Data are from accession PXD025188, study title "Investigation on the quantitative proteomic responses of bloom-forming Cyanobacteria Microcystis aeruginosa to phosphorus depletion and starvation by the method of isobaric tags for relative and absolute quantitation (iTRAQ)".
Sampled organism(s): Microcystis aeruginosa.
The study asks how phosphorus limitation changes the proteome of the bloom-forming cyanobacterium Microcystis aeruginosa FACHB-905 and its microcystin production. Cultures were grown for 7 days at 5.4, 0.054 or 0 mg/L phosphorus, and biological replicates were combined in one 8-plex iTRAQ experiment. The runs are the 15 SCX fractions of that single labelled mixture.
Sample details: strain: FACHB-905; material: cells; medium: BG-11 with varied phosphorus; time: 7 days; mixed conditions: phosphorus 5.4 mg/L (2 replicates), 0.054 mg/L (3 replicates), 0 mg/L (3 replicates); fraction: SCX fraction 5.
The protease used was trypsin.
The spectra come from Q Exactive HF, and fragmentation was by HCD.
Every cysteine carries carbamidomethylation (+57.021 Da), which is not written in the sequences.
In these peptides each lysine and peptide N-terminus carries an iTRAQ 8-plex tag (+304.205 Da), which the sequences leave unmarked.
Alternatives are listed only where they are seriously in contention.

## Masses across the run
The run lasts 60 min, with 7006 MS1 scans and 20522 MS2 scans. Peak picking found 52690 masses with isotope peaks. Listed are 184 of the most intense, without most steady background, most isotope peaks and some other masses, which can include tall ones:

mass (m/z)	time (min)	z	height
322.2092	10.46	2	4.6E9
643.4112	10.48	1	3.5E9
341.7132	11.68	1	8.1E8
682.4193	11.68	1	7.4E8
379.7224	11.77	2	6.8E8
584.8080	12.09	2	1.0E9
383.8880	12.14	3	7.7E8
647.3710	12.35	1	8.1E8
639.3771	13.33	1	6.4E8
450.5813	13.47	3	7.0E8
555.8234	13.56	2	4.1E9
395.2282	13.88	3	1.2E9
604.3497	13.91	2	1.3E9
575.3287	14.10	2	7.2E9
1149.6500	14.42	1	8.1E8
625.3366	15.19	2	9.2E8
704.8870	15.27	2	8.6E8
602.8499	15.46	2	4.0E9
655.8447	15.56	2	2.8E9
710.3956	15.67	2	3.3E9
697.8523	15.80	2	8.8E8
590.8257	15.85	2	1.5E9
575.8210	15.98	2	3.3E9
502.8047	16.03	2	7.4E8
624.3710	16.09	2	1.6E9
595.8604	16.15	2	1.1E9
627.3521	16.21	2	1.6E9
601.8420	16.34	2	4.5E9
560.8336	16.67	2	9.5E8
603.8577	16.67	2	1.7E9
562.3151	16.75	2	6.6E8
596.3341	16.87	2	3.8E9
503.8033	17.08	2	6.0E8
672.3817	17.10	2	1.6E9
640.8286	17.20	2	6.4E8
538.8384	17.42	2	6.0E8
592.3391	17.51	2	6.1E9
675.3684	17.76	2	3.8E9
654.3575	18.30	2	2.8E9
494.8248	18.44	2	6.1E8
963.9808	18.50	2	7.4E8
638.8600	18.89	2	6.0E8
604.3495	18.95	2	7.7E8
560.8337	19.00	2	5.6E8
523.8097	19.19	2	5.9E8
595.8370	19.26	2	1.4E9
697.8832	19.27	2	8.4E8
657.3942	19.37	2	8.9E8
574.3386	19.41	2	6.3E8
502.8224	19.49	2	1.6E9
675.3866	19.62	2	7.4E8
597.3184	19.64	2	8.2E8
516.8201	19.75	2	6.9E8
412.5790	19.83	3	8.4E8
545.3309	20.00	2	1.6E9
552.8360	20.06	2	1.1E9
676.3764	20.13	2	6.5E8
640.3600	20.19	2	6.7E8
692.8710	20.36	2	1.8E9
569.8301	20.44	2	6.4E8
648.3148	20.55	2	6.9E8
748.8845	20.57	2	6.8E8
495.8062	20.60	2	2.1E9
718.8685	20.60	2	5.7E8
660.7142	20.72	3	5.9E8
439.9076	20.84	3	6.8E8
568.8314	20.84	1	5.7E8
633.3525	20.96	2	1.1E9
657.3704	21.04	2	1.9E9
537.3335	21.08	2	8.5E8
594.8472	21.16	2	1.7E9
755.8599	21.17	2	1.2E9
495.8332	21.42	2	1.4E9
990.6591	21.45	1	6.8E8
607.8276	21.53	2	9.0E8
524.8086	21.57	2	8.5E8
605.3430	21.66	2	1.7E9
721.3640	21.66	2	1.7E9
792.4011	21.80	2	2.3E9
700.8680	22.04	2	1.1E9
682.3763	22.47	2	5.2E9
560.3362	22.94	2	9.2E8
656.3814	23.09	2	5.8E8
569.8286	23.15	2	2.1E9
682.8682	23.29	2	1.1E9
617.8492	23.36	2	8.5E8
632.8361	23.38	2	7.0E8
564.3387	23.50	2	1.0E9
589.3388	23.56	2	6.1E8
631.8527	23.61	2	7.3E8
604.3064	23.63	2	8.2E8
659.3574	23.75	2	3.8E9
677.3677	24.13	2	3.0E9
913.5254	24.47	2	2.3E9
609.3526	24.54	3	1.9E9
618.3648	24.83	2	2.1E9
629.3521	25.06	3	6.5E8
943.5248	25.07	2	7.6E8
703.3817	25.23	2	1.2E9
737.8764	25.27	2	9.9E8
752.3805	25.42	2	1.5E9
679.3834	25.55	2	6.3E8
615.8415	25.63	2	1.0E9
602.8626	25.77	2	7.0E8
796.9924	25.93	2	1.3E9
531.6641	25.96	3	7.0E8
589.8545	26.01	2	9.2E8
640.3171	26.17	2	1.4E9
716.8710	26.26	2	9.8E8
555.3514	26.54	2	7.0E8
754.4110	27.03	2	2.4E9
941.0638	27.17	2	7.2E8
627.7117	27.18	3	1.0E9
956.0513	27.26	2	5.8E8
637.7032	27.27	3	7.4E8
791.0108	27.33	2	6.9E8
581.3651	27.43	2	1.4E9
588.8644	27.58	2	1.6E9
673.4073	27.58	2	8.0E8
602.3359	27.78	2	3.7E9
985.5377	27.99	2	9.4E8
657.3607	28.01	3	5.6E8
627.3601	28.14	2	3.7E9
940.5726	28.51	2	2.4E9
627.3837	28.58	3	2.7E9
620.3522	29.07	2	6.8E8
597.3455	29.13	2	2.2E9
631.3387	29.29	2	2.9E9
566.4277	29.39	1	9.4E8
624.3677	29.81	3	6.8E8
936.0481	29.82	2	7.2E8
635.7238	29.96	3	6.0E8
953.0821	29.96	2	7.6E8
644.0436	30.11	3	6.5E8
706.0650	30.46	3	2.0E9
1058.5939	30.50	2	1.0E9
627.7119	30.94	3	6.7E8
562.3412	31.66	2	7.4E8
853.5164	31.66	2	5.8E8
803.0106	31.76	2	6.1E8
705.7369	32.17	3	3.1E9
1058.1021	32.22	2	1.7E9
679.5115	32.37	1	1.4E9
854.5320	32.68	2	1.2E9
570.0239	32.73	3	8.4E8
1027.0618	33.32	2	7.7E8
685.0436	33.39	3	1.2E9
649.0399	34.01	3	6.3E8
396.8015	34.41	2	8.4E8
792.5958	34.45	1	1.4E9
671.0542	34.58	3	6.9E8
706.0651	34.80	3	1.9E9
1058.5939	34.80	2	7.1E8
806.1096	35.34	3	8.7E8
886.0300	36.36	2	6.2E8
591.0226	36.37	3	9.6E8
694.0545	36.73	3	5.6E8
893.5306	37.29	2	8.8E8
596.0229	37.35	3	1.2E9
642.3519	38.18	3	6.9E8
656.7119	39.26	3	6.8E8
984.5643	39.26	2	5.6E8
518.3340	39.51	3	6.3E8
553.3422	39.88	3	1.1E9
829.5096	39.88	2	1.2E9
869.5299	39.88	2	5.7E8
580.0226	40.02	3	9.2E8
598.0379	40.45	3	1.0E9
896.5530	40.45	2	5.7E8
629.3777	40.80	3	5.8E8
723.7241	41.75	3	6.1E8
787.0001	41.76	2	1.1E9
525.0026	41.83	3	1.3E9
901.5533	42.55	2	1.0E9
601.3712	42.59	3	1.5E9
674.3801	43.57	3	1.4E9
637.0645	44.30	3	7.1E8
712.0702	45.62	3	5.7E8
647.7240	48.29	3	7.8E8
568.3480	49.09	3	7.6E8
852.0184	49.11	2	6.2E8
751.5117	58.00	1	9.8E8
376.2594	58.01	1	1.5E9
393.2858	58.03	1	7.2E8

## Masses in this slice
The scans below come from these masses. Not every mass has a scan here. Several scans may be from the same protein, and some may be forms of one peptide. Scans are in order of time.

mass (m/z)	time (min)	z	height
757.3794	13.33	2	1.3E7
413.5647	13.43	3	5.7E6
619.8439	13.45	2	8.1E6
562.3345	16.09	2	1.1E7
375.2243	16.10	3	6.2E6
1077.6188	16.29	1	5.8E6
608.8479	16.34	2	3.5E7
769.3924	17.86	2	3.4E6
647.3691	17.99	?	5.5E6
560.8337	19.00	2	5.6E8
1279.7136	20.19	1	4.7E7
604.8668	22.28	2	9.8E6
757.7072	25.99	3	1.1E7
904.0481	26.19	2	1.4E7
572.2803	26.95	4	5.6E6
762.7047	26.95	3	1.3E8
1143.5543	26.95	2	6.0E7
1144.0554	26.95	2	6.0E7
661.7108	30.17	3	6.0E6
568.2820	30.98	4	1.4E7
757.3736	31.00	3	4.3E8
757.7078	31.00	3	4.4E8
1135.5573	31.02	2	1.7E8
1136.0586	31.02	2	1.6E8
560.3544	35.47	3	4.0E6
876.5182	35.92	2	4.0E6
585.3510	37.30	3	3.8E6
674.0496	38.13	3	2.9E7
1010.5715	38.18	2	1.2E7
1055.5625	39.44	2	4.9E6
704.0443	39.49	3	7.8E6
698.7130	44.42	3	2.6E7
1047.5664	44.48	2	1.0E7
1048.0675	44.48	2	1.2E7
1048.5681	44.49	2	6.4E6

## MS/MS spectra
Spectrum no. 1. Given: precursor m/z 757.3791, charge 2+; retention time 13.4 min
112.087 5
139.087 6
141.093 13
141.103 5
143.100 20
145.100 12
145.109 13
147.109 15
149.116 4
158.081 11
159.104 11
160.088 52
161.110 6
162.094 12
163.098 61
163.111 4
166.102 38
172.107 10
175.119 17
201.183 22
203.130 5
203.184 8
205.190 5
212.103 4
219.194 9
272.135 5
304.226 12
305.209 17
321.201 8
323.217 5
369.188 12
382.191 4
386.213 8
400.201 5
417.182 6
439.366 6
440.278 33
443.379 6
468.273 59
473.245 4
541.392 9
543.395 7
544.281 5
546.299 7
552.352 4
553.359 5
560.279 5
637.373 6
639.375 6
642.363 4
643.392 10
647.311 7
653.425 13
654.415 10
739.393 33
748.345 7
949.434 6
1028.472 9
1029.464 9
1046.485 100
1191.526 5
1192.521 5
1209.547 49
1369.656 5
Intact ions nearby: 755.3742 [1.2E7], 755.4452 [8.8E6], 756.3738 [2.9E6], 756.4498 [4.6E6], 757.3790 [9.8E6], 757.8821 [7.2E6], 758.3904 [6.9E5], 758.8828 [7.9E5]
Annotated peaks: y1 = 175.119 | y3 = 386.213 | y4 = 473.245 | y5 = 560.279 | y6 = 647.311 | y9 = 949.434 | y10 = 1046.485 | b1 = 468.273 | y2-NH3 = 272.135 | y3-NH3 = 369.188 | y10-H2O = 1028.472 | y10-NH3 = 1029.464 | a1 = 440.278 | imm R-NH3 = 112.087
Putative peptide: YPSNTSSSPNR (confidence 0.99)

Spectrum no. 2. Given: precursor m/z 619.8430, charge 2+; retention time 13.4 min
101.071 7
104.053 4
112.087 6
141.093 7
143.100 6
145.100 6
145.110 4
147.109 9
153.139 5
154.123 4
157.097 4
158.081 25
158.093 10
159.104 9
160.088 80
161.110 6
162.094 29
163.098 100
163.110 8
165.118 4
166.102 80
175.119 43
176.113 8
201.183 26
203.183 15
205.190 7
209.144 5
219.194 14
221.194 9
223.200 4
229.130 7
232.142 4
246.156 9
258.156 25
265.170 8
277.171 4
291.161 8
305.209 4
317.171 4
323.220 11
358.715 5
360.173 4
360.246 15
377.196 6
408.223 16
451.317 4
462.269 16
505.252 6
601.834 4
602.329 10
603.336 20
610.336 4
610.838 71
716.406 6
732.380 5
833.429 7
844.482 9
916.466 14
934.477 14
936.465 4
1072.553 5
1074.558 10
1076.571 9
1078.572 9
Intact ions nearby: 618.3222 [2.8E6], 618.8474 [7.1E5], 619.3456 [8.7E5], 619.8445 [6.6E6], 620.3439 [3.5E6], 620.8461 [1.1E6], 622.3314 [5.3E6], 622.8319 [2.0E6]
Annotated peaks: y1 = 175.119 | y2 = 246.156 | y3 = 377.196 | y4 = 505.252 | y6 = 732.380 | y7 = 833.429 | y1-NH3 = 158.093 | y2-NH3 = 229.130 | y3-NH3 = 360.173 | b3-H2O = 603.336 | b5-H2O = 844.482 | precursor-H2O^2 = 610.838 | imm Q = 101.071 | imm M = 104.053 | imm R-NH3 = 112.087
Putative peptide: TTNLQMAR (confidence 0.99)

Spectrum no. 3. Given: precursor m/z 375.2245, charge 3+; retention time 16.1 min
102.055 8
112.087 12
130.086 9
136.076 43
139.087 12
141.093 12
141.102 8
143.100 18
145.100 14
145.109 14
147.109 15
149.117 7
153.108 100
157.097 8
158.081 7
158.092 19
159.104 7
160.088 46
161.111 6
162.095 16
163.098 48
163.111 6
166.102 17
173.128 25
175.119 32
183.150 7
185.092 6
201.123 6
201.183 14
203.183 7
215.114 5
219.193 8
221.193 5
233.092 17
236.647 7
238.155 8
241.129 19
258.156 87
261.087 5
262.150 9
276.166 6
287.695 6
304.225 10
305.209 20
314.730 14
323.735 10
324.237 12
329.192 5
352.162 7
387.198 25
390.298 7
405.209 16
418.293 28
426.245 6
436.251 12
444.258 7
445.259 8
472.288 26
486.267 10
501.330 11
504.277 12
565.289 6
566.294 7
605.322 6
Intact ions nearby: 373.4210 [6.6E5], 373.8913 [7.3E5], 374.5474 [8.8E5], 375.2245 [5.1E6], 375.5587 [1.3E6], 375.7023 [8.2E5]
Annotated peaks: y1 = 175.119 | y2 = 276.166 | y3 = 405.209 | y4 = 504.277 | y5 = 605.322 | b1 = 418.293 | y1-NH3 = 158.092 | y2-H2O = 258.156 | y3-H2O = 387.198 | y4-H2O = 486.267 | b2-H2O = 501.330 | a1 = 390.298 | imm E = 102.055 | imm R-NH3 = 112.087
Putative peptide: LTTVETR (confidence 0.95)

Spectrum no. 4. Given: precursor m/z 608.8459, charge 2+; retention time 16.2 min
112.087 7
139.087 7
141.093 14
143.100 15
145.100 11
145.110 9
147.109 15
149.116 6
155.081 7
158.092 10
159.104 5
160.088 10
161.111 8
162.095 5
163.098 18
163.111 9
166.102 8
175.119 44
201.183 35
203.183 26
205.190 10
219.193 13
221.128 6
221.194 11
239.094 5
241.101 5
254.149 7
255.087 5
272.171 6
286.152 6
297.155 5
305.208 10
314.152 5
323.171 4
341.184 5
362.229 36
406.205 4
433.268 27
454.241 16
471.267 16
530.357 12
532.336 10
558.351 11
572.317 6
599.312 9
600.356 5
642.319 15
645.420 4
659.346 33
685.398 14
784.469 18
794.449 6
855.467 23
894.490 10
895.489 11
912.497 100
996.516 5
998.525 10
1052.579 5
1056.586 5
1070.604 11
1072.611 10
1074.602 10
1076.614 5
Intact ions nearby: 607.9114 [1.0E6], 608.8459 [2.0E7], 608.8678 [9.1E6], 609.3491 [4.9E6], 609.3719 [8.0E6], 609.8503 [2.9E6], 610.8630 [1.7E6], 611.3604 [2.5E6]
Annotated peaks: y1 = 175.119 | y4 = 406.205 | y7 = 659.346 | y9 = 855.467 | b1 = 362.229 | b3 = 558.351 | y1-NH3 = 158.092 | y7-NH3 = 642.319 | a3 = 530.357 | internal-VPG = 254.149 | internal-PGVS = 341.184 | imm R-NH3 = 112.087
Putative peptide: GPVPGVSGSR (confidence 0.90)

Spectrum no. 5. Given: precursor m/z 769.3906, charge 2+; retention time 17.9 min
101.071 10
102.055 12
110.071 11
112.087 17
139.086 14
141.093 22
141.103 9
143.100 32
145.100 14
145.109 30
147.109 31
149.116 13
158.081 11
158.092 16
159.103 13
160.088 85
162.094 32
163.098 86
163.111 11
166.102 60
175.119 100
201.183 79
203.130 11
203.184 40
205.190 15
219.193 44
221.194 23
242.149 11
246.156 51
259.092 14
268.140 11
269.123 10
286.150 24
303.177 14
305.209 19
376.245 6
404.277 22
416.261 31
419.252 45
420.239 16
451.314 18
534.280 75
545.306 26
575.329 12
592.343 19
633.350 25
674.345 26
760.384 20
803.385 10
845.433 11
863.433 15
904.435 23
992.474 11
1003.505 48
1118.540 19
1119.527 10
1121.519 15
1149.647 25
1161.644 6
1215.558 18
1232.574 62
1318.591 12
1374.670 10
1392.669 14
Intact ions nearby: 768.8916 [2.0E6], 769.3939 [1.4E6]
Annotated peaks: y1 = 175.119 | y2 = 303.177 | y3 = 416.261 | y4 = 545.306 | y5 = 674.345 | y6 = 803.385 | y7 = 904.435 | y8 = 1003.505 | y9 = 1118.540 | b1 = 419.252 | b2 = 534.280 | b3 = 633.350 | b5 = 863.433 | b6 = 992.474 | b7 = 1121.519 | y1-NH3 = 158.092 | y2-NH3 = 286.150 | b5-H2O = 845.433 | precursor-NH3^2 = 760.384 | imm Q = 101.071 | imm E = 102.055 | imm R-NH3 = 112.087 | intact tag = 305.209
Putative peptide: NDVTEEEIQR with an M+1 precursor (confidence 0.99)

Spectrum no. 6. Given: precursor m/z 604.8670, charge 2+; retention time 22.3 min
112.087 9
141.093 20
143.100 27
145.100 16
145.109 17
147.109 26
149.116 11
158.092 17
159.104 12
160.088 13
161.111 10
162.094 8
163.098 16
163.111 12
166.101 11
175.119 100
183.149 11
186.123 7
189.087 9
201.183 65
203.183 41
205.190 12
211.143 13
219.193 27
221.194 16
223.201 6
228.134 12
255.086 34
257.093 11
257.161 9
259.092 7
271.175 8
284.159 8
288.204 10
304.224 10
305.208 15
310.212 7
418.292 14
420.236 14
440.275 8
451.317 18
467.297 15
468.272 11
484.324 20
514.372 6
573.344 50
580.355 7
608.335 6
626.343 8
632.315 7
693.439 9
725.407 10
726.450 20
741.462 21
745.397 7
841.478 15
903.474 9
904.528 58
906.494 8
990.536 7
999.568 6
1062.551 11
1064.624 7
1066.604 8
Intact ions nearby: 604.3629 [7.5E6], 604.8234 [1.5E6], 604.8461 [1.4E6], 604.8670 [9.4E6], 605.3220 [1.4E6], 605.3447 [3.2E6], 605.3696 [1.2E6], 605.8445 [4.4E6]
Annotated peaks: y1 = 175.119 | y4 = 484.324 | y7 = 741.462 | b1 = 468.272 | b3 = 626.343 | b4 = 725.407 | y1-NH3 = 158.092 | y2-NH3 = 257.161 | y4-NH3 = 467.297 | b3-H2O = 608.335 | a1 = 440.275 | internal-VPI = 310.212 | imm R-NH3 = 112.087
Putative peptide: YGTVPIVR (confidence 0.95)

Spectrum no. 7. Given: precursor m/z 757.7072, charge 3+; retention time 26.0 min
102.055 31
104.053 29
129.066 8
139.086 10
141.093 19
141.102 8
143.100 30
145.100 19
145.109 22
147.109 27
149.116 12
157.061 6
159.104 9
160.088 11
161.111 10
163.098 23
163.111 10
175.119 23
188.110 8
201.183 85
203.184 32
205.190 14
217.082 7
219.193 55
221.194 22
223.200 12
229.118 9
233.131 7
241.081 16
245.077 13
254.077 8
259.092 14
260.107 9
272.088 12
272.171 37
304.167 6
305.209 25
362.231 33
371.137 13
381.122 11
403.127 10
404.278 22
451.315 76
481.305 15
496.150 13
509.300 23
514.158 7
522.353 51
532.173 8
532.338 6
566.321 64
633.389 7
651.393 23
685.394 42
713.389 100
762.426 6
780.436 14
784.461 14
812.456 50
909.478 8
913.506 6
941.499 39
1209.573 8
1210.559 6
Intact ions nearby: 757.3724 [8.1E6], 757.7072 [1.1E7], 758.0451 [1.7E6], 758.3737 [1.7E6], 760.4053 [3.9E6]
Annotated peaks: y1 = 451.315 | y2 = 522.353 | y3 = 651.393 | y4 = 780.436 | y5 = 909.478 | b1 = 362.231 | b2 = 509.300 | b3 = 566.321 | b4 = 713.389 | b5 = 812.456 | b6 = 941.499 | y3-H2O = 633.389 | y4-H2O = 762.426 | a2 = 481.305 | a4 = 685.394 | a5 = 784.461 | a6 = 913.506 | imm E = 102.055 | imm M = 104.053 | intact tag = 305.209
Putative peptide: GFGFVEMSSDEEEAK with an M+1 precursor (confidence 0.99)

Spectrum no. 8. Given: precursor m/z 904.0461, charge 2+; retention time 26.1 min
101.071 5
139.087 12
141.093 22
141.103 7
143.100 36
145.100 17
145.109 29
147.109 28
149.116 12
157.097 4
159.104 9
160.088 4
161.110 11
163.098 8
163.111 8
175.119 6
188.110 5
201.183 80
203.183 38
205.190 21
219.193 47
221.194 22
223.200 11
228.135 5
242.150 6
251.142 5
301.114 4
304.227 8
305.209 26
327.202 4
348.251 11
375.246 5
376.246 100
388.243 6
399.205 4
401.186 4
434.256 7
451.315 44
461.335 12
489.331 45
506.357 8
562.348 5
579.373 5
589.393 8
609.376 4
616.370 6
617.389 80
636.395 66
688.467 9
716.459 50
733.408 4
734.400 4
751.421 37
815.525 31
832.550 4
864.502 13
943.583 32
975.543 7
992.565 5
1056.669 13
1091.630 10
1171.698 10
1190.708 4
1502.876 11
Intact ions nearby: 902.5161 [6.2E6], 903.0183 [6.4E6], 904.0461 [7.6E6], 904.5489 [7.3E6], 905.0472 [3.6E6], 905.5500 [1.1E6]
Annotated peaks: y1 = 451.315 | y2 = 579.373 | y3 = 636.395 | y4 = 751.421 | y5 = 864.502 | y6 = 992.565 | y7 = 1091.630 | y8 = 1190.708 | b1 = 376.246 | b2 = 489.331 | b3 = 617.389 | b4 = 716.459 | b5 = 815.525 | b6 = 943.583 | b7 = 1056.669 | b8 = 1171.698 | y2-NH3 = 562.348 | y4-H2O = 733.408 | y4-NH3 = 734.400 | y6-NH3 = 975.543 | a1 = 348.251 | a2 = 461.335 | a3 = 589.393 | a4 = 688.467 | internal-QV = 228.135 | internal-LQ = 242.150 | internal-N[Deamidated]GQ = 301.114 | internal-QVV = 327.202 | imm Q = 101.071 | intact tag = 305.209
Putative peptide: ALQVVQIN[Deamidated]GQK (confidence 0.99)

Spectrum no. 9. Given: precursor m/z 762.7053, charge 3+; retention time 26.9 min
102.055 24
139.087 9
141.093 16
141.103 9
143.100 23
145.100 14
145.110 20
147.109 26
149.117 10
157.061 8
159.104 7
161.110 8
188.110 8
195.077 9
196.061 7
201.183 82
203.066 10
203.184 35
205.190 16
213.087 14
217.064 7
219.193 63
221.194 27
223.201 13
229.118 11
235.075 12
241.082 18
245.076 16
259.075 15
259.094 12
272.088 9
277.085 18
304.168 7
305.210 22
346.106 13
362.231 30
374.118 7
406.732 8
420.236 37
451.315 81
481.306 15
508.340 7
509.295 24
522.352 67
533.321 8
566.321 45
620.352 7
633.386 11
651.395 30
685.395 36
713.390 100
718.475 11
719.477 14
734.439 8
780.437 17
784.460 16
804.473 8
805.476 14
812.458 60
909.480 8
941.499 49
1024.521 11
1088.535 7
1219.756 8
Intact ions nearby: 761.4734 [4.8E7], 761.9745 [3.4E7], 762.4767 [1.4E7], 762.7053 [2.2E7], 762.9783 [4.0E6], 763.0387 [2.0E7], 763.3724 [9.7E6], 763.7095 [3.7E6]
Annotated peaks: y1 = 451.315 | y2 = 522.352 | y3 = 651.395 | y4 = 780.437 | y5 = 909.480 | b1 = 362.231 | b2 = 509.295 | b3 = 566.321 | b4 = 713.390 | b5 = 812.458 | b6 = 941.499 | b7 = 1088.535 | y3-H2O = 633.386 | a2 = 481.306 | a4 = 685.395 | a5 = 784.460 | internal-SD = 203.066 | internal-M[Oxidation]S-H2O = 217.064 | internal-VE = 229.118 | internal-M[Oxidation]S = 235.075 | internal-DE = 245.076 | internal-EM[Oxidation]-H2O = 259.075 | internal-EM[Oxidation] = 277.085 | internal-DEE = 374.118 | imm E = 102.055 | intact tag = 305.210
Putative peptide: GFGFVEM[Oxidation]SSDEEEAK (confidence 0.99)

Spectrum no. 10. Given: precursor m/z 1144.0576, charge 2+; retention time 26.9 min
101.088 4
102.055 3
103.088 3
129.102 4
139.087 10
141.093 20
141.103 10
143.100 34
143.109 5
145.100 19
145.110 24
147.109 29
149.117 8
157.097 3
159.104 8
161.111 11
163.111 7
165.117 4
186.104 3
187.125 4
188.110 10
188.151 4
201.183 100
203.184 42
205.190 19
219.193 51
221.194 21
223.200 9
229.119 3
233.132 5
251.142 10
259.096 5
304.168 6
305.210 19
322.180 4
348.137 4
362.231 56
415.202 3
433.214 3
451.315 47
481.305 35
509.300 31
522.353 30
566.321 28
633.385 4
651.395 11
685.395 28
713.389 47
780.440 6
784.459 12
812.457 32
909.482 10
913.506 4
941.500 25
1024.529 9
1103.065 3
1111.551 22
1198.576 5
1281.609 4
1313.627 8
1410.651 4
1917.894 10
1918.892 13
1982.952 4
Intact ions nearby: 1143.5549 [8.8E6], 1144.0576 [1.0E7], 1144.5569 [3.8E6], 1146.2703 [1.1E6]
Annotated peaks: y1 = 451.315 | y2 = 522.353 | y3 = 651.395 | y4 = 780.440 | y5 = 909.482 | y8 = 1198.576 | b1 = 362.231 | b2 = 509.300 | b3 = 566.321 | b4 = 713.389 | b5 = 812.457 | b6 = 941.500 | y3-H2O = 633.385 | y9-CH4SO = 1281.609 | y10-CH4SO = 1410.651 | b7-CH4SO = 1024.529 | b10-CH4SO = 1313.627 | a2 = 481.305 | a4 = 685.395 | a5 = 784.459 | a6 = 913.506 | precursor-CH4SO^2 = 1111.551 | imm E = 102.055 | intact tag = 305.210
Putative peptide: GFGFVEM[Oxidation]SSDEEEAK with an M+1 precursor (confidence 0.99)

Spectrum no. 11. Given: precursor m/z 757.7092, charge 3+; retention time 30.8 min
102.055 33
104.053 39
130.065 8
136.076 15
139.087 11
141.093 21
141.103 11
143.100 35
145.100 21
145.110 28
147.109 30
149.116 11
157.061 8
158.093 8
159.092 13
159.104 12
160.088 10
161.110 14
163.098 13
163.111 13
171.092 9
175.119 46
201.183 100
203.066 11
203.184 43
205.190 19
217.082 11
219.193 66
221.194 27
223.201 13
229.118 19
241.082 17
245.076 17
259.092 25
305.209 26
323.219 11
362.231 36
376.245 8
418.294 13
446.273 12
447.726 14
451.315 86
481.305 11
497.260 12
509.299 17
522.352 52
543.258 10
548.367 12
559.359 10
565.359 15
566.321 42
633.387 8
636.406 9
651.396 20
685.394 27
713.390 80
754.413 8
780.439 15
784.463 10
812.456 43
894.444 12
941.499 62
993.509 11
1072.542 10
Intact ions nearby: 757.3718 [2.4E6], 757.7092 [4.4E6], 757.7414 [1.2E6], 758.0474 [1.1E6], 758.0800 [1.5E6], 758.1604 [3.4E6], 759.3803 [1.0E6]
Annotated peaks: y1 = 451.315 | y2 = 522.352 | y3 = 651.396 | y4 = 780.439 | b1 = 362.231 | b2 = 509.299 | b3 = 566.321 | b4 = 713.390 | b5 = 812.456 | b6 = 941.499 | b7 = 1072.542 | y3-H2O = 633.387 | a2 = 481.305 | a4 = 685.394 | a5 = 784.463 | imm E = 102.055 | imm M = 104.053 | intact tag = 305.209
Putative peptide: GFGFVEMSSDEEEAK with an M+1 precursor (confidence 0.99)

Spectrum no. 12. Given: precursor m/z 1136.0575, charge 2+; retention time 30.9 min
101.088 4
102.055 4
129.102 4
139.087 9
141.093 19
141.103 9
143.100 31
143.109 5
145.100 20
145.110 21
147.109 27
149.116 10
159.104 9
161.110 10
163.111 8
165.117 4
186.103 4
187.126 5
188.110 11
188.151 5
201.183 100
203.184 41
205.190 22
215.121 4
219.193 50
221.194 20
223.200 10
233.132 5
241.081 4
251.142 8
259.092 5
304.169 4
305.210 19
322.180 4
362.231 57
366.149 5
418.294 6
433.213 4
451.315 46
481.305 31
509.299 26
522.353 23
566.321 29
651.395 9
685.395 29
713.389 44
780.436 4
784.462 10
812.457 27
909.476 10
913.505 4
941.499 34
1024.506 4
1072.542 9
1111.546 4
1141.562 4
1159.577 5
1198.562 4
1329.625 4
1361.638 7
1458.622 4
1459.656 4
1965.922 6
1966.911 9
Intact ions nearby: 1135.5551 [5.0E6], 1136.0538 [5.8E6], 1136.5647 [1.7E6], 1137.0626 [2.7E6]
Annotated peaks: y1 = 451.315 | y2 = 522.353 | y3 = 651.395 | y4 = 780.436 | y5 = 909.476 | y6 = 1024.506 | y7 = 1111.546 | y8 = 1198.562 | y9 = 1329.625 | b1 = 362.231 | b2 = 509.299 | b3 = 566.321 | b4 = 713.389 | b5 = 812.457 | b6 = 941.499 | b7 = 1072.542 | b8 = 1159.577 | b10 = 1361.638 | b8-H2O = 1141.562 | a2 = 481.305 | a4 = 685.395 | a5 = 784.462 | a6 = 913.505 | imm E = 102.055 | intact tag = 305.210
Putative peptide: GFGFVEMSSDEEEAK with an M+1 precursor (confidence 0.99)

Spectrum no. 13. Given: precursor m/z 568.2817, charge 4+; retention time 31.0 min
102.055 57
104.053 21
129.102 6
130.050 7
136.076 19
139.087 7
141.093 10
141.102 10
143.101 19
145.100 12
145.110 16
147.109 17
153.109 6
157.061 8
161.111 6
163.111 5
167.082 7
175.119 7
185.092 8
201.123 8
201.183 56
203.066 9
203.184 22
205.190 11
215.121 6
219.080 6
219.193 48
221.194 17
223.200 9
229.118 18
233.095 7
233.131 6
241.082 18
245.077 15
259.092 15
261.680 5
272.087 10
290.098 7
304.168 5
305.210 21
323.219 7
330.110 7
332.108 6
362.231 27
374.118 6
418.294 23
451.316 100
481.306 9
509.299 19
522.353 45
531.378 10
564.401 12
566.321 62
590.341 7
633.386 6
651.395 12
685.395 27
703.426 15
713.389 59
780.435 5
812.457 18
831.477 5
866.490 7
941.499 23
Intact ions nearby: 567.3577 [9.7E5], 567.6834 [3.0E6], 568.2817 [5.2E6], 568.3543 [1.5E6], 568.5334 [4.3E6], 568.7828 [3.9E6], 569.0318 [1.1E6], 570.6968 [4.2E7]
Against scan 9, the neutral mass is about 16.00 Da lighter. The peaks in common include scan 9's b3, b4, b5, b6, y1, y2, y3 and y4.
Annotated peaks: y1 = 451.316 | y2 = 522.353 | y2^2 = 261.680 | y3 = 651.395 | y4 = 780.435 | b1 = 362.231 | b2 = 509.299 | b3 = 566.321 | b4 = 713.389 | b5 = 812.457 | b6 = 941.499 | y3-H2O = 633.386 | a2 = 481.306 | a4 = 685.395 | internal-SSD-H2O = 272.087 | internal-SSD = 290.098 | internal-SDE = 332.108 | internal-DEE = 374.118 | imm E = 102.055 | imm M = 104.053 | intact tag = 305.210
Putative peptide: GFGFVEMSSDEEEAK (confidence 0.99)

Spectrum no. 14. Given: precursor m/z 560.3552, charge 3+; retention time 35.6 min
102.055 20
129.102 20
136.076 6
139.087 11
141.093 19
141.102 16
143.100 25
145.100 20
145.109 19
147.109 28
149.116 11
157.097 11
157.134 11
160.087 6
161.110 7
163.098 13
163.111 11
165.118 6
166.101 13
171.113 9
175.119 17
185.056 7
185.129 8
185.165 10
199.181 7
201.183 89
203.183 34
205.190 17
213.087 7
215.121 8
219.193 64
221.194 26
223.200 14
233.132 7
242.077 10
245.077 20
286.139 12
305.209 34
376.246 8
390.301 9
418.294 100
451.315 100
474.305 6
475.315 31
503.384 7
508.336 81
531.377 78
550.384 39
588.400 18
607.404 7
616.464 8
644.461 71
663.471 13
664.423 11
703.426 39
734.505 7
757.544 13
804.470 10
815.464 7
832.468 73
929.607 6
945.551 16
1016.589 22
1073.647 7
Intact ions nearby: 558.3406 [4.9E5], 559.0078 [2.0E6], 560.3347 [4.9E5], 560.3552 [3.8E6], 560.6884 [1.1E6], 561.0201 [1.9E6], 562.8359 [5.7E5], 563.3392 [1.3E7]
Annotated peaks: y1 = 451.315 | y2 = 550.384 | y3 = 663.471 | y4 = 734.505 | b1 = 418.294 | b2 = 475.315 | b3 = 588.400 | b4 = 703.426 | b5 = 832.468 | b6 = 945.551 | b7 = 1016.589 | y7-H2O = 1073.647 | a1 = 390.301 | a5 = 804.470 | internal-GID = 286.139 | imm E = 102.055 | intact tag = 305.209
Putative peptide: LGIDEIALVK (confidence 0.99)

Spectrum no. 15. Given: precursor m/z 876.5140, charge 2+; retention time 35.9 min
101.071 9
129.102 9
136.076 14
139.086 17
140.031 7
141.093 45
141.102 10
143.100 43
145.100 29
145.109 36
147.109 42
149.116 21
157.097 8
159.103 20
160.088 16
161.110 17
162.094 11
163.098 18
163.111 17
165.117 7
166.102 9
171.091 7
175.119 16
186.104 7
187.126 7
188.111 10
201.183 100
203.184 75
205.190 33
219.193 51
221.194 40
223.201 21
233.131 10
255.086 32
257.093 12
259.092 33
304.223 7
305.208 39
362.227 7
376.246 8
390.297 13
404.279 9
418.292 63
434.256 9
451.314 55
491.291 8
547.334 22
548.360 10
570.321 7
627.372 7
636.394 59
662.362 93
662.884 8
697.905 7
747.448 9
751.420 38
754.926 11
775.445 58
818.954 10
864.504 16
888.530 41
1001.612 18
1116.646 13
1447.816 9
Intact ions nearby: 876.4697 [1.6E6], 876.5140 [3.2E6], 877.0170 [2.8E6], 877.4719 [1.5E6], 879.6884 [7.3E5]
Annotated peaks: y1 = 451.314 | y3 = 636.394 | y4 = 751.420 | y5 = 864.504 | b1 = 418.292 | b2 = 547.334 | b3 = 662.362 | b4 = 775.445 | b5 = 888.530 | b6 = 1001.612 | b7 = 1116.646 | a1 = 390.297 | a4 = 747.448 | imm Q = 101.071
Putative peptide: LEDLILN[Deamidated]GQK (confidence 0.85); LEDLIIN[Deamidated]GQK (confidence 0.10)
The I/L forms fit the peaks equally well.

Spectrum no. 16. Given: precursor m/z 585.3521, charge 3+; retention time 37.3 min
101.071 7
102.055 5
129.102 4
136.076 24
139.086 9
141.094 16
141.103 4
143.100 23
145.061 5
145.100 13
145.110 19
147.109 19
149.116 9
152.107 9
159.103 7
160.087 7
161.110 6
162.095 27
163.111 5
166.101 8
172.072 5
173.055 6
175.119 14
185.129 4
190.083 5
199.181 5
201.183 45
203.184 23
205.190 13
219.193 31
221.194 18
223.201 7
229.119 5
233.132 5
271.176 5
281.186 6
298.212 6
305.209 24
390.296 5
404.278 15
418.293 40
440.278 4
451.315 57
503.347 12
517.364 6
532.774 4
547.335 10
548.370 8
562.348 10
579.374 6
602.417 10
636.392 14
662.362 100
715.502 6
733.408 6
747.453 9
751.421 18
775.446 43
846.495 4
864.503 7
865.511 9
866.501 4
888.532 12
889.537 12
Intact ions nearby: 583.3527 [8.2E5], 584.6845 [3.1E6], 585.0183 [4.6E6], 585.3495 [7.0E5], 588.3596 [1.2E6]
Annotated peaks: y1 = 451.315 | y2 = 579.374 | y3 = 636.392 | y4 = 751.421 | y5 = 864.503 | b1 = 418.293 | b2 = 547.335 | b3 = 662.362 | b4 = 775.446 | b5 = 888.532 | y2-NH3 = 562.348 | y4-H2O = 733.408 | a1 = 390.296 | a4 = 747.453 | imm Q = 101.071 | imm E = 102.055 | intact tag = 305.209 | y5+i = 865.511 | b5+i = 889.537
Putative peptide: LEDLILN[Deamidated]GQK with an M+2 precursor (confidence 0.90)

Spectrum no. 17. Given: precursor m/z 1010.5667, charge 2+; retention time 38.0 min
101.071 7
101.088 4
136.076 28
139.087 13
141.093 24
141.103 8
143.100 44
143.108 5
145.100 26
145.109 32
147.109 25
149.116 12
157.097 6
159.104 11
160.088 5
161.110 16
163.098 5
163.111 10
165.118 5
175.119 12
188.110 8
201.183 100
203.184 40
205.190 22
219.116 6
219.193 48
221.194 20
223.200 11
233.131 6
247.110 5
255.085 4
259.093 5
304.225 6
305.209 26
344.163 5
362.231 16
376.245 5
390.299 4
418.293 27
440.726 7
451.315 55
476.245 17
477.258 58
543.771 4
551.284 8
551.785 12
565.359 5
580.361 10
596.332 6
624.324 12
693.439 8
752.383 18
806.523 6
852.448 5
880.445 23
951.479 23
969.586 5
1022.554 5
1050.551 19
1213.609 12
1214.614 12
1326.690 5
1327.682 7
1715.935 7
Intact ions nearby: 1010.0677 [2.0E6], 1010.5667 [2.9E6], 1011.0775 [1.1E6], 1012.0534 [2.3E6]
Annotated peaks: y1 = 451.315 | y2 = 580.361 | y3 = 693.439 | y4 = 806.523 | y5 = 969.586 | b1 = 362.231 | b2 = 477.258 | b3 = 624.324 | b4 = 752.383 | b5 = 880.445 | b6 = 951.479 | b7 = 1050.551 | b8 = 1213.609 | b9 = 1326.690 | a3 = 596.332 | a5 = 852.448 | a7 = 1022.554 | imm Q = 101.071 | imm Y = 136.076 | intact tag = 305.209 | b8+i = 1214.614 | b9+i = 1327.682
Putative peptide: GDFQQAVYLLEK with an M+1 precursor (confidence 0.99)

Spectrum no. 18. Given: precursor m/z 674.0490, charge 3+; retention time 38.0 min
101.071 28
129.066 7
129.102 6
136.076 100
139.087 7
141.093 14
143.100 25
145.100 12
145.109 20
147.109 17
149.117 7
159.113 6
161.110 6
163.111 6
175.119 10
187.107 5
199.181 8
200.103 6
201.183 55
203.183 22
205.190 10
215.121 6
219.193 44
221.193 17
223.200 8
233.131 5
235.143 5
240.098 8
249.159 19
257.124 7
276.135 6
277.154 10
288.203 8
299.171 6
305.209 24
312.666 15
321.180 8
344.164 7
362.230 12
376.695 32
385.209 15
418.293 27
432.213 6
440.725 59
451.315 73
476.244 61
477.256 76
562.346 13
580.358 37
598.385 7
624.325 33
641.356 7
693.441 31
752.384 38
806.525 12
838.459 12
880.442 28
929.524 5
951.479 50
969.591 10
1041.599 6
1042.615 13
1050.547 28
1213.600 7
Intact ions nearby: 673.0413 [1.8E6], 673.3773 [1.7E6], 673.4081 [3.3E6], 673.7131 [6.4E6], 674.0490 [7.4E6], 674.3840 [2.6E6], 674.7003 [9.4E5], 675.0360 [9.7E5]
Annotated peaks: y1 = 451.315 | y2 = 580.358 | y3 = 693.441 | y4 = 806.525 | y5 = 969.591 | b1 = 362.230 | b2 = 477.256 | b3 = 624.325 | b4 = 752.384 | b5 = 880.442 | b6 = 951.479 | b7 = 1050.547 | b8 = 1213.600 | y2-H2O = 562.346 | internal-QA = 200.103 | internal-YL-CO = 249.159 | internal-QQ = 257.124 | internal-FQ = 276.135 | internal-YL = 277.154 | internal-QAV = 299.171 | imm Q = 101.071 | imm Y = 136.076 | intact tag = 305.209
Putative peptide: GDFQQAVYLLEK with an M+1 precursor (confidence 0.99)

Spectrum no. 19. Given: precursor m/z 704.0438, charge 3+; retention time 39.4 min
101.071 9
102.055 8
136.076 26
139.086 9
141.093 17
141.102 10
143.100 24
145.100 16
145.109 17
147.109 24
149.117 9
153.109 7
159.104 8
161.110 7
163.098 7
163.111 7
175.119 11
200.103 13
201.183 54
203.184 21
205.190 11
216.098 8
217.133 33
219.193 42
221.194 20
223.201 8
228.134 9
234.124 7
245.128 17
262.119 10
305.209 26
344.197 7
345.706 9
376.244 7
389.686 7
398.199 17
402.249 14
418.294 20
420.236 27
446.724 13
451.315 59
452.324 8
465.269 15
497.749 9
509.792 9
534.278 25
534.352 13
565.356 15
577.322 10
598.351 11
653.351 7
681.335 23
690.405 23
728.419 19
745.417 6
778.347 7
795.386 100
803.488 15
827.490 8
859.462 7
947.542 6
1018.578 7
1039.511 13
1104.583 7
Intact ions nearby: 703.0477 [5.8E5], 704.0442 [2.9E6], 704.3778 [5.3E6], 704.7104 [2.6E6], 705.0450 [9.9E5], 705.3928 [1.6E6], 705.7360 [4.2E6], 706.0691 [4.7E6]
Annotated peaks: y1 = 451.315 | y2 = 598.351 | y3 = 745.417 | y4 = 859.462 | b1 = 420.236 | b2 = 534.278 | b4 = 795.386 | b6 = 1039.511 | y2-CH4SO = 534.352 | a3 = 653.351 | internal-PFV = 344.197 | intact tag = 305.209
Putative peptide: DNFNPFVINFM[Oxidation]K (confidence 0.99)

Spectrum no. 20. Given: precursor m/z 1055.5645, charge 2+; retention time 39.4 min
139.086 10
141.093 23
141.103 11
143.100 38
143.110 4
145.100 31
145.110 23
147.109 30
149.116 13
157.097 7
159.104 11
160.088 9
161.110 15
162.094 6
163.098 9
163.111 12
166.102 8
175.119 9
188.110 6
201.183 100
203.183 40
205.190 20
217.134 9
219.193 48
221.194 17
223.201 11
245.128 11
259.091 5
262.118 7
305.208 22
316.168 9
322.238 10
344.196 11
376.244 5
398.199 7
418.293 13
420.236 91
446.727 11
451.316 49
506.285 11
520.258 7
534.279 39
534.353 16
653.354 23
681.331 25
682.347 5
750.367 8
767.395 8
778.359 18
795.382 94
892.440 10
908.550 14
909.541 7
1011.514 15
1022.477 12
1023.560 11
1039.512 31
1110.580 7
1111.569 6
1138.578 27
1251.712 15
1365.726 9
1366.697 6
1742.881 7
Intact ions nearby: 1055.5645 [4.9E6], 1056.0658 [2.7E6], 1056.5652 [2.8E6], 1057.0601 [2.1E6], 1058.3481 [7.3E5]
Same neutral mass as scan 19, in a different charge state and at about the same time. Recurring here: that scan's b1, b2, b4, b6 and y1.
Annotated peaks: y1 = 451.316 | b1 = 420.236 | b2 = 534.279 | b4 = 795.382 | b5 = 892.440 | b6 = 1039.512 | b7 = 1138.578 | y2-CH4SO = 534.353 | y5-CH4SO = 908.550 | b4-NH3 = 778.359 | b6-NH3 = 1022.477 | a2 = 506.285 | a3 = 653.354 | a4 = 767.395 | a6 = 1011.514 | a7 = 1110.580 | precursor-CH4SO^2 = 1023.560 | internal-PFV = 344.196
Putative peptide: DNFNPFVINFM[Oxidation]K (confidence 0.99)

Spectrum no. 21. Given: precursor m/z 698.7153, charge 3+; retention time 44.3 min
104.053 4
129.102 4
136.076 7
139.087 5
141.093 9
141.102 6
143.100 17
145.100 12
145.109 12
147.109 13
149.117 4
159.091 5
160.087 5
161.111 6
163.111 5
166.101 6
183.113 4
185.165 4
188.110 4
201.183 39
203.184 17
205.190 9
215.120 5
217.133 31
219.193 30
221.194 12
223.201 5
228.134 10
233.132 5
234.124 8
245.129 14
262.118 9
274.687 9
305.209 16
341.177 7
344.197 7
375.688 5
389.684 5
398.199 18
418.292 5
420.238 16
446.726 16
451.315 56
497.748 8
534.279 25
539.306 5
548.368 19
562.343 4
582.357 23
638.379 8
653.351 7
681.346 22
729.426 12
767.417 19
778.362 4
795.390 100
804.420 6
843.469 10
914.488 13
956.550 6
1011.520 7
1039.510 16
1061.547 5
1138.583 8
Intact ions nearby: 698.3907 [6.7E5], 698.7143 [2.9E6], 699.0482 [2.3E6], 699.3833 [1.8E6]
Against scan 19, the neutral mass is about 15.99 Da lighter. Shared peaks include that scan's b1, b2, b4, b6 and y1. Moved by the same mass: that scan's y2 to 582.357, y3 to 729.426, y4 to 843.469.
Annotated peaks: y1 = 451.315 | y2 = 582.357 | y3 = 729.426 | y4 = 843.469 | y5 = 956.550 | b1 = 420.238 | b2 = 534.279 | b3 = 681.346 | b4 = 795.390 | b6 = 1039.510 | b7 = 1138.583 | b4-NH3 = 778.362 | a3 = 653.351 | a6 = 1011.520 | internal-PFV = 344.197 | imm M = 104.053 | intact tag = 305.209
Putative peptide: DNFNPFVINFMK (confidence 0.99)

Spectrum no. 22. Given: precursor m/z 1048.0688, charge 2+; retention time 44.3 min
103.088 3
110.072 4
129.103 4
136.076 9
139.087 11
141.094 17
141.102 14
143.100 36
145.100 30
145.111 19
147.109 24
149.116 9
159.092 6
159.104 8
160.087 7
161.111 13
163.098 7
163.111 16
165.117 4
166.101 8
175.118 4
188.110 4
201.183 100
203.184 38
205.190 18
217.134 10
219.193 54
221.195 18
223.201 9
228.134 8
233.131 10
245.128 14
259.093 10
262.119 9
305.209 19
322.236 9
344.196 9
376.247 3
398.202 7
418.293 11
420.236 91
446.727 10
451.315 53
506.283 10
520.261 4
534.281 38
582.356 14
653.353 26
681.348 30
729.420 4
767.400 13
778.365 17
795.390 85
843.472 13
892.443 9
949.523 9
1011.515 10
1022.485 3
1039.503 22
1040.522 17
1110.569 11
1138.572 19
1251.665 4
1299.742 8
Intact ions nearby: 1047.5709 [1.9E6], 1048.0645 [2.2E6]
Annotated peaks: y1 = 451.315 | y2 = 582.356 | y3 = 729.420 | y4 = 843.472 | y8 = 1299.742 | b1 = 420.236 | b2 = 534.281 | b3 = 681.348 | b4 = 795.390 | b5 = 892.443 | b6 = 1039.503 | b7 = 1138.572 | b8 = 1251.665 | b4-NH3 = 778.365 | b6-NH3 = 1022.485 | a2 = 506.283 | a3 = 653.353 | a4 = 767.400 | a6 = 1011.515 | internal-PFV = 344.196 | intact tag = 305.209
Putative peptide: DNFNPFVINFMK with an M+1 precursor (confidence 0.99)

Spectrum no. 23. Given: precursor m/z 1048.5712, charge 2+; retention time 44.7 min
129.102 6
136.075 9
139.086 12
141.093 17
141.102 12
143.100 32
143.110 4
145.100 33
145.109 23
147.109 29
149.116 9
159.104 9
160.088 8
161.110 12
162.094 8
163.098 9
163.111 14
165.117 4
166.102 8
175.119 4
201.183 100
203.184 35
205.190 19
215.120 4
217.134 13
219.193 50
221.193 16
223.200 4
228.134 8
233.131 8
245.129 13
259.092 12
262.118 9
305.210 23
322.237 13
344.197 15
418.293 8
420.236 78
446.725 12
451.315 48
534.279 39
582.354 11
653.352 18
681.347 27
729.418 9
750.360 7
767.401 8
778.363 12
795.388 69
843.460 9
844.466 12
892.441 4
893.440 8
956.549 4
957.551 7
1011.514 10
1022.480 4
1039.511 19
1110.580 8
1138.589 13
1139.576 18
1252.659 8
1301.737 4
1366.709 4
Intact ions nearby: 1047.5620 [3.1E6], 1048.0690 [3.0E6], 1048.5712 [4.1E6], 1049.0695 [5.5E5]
Annotated peaks: y1 = 451.315 | y2 = 582.354 | y3 = 729.418 | y4 = 843.460 | y5 = 956.549 | b1 = 420.236 | b2 = 534.279 | b3 = 681.347 | b4 = 795.388 | b5 = 892.441 | b6 = 1039.511 | b4-NH3 = 778.363 | b6-NH3 = 1022.480 | a3 = 653.352 | a6 = 1011.514 | internal-PFV = 344.197 | intact tag = 305.210 | y4+i = 844.466 | b5+i = 893.440 | y5+i = 957.551
Putative peptide: DNFNPFVINFMK with an M+2 precursor (confidence 0.99)

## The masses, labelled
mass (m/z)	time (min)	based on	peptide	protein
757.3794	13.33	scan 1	YPSNTSSSPNR	Lipoprotein (B0JHT8)
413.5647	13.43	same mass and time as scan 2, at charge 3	TTNLQMAR	Lipoprotein (B0JHT8)
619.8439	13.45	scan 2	TTNLQMAR	Lipoprotein (B0JHT8)
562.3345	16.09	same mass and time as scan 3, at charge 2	LTTVETR	Uncharacterized protein (B0JJ34)
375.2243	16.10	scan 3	LTTVETR	Uncharacterized protein (B0JJ34)
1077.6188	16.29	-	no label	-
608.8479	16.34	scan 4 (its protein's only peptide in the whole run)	GPVPGVSGSR	Uncharacterized protein (B0JV53) (rests on one peptide)
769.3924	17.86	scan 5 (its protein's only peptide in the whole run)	NDVTEEEIQR with an M+1 precursor	Transposase (B0JK03) (rests on one peptide)
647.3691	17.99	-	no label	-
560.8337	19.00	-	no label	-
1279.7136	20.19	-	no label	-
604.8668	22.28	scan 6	YGTVPIVR	glgA
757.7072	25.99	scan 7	GFGFVEMSSDEEEAK with an M+1 precursor	RNA-binding region protein (B0JUG1)
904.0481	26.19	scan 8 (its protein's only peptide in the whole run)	ALQVVQIN[Deamidated]GQK	Hydrophobic amino acid uptake ABC-transporter (B0JH91) (rests on one peptide)
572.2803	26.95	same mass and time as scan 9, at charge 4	GFGFVEM[Oxidation]SSDEEEAK	RNA-binding region protein (B0JUG1)
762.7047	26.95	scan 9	GFGFVEM[Oxidation]SSDEEEAK	RNA-binding region protein (B0JUG1)
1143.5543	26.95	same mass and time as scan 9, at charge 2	GFGFVEM[Oxidation]SSDEEEAK	RNA-binding region protein (B0JUG1)
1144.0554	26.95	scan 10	GFGFVEM[Oxidation]SSDEEEAK with an M+1 precursor	RNA-binding region protein (B0JUG1)
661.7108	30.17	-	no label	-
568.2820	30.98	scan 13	GFGFVEMSSDEEEAK	RNA-binding region protein (B0JUG1)
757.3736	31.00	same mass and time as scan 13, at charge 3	GFGFVEMSSDEEEAK	RNA-binding region protein (B0JUG1)
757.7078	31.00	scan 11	GFGFVEMSSDEEEAK with an M+1 precursor	RNA-binding region protein (B0JUG1)
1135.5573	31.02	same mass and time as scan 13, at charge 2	GFGFVEMSSDEEEAK	RNA-binding region protein (B0JUG1)
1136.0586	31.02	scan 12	GFGFVEMSSDEEEAK with an M+1 precursor	RNA-binding region protein (B0JUG1)
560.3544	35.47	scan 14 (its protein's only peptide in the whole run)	LGIDEIALVK	Transposase (B0JK03) (rests on one peptide)
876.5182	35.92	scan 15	LEDLILN[Deamidated]GQK	Uncharacterized protein (B0JJ34)
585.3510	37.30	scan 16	LEDLILN[Deamidated]GQK with an M+2 precursor	Uncharacterized protein (B0JJ34)
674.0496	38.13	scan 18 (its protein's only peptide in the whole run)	GDFQQAVYLLEK with an M+1 precursor	Hydrophobic amino acid uptake ABC-transporter (B0JH91) (rests on one peptide)
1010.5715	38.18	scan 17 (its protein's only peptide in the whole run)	GDFQQAVYLLEK with an M+1 precursor	Hydrophobic amino acid uptake ABC-transporter (B0JH91) (rests on one peptide)
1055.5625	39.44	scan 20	DNFNPFVINFM[Oxidation]K	glgA
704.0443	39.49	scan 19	DNFNPFVINFM[Oxidation]K	glgA
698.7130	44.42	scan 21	DNFNPFVINFMK	glgA
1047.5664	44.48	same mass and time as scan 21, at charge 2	DNFNPFVINFMK	glgA
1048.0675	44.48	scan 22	DNFNPFVINFMK with an M+1 precursor	glgA
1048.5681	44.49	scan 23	DNFNPFVINFMK with an M+2 precursor	glgA

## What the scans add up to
- Scans 1 and 2: 2 peptides of Lipoprotein (MAE_56780, B0JHT8). These scans cover residues 81-88 and 225-235 of its 290 residues.
- Scans 3, 15 and 16: 2 peptides of Uncharacterized protein (MAE_59200, B0JJ34). These scans cover residues 14-23 and 78-84 of its 177 residues.
- Scans 5 and 14: 2 peptides of Transposase (MAE_60350, B0JK03). These scans cover residues 121-130 and 150-159 of its 404 residues.
- Scans 6, 19, 20, 21, 22 and 23: 2 peptides of Glycogen synthase (glgA, B0JUK2). These scans cover residues 198-209 and 400-407 of its 492 residues.
- Scans 8, 17 and 18: 2 peptides of Hydrophobic amino acid uptake ABC-transporter (MAE_24210, B0JH91). These scans cover residues 86-97 and 329-339 of its 471 residues.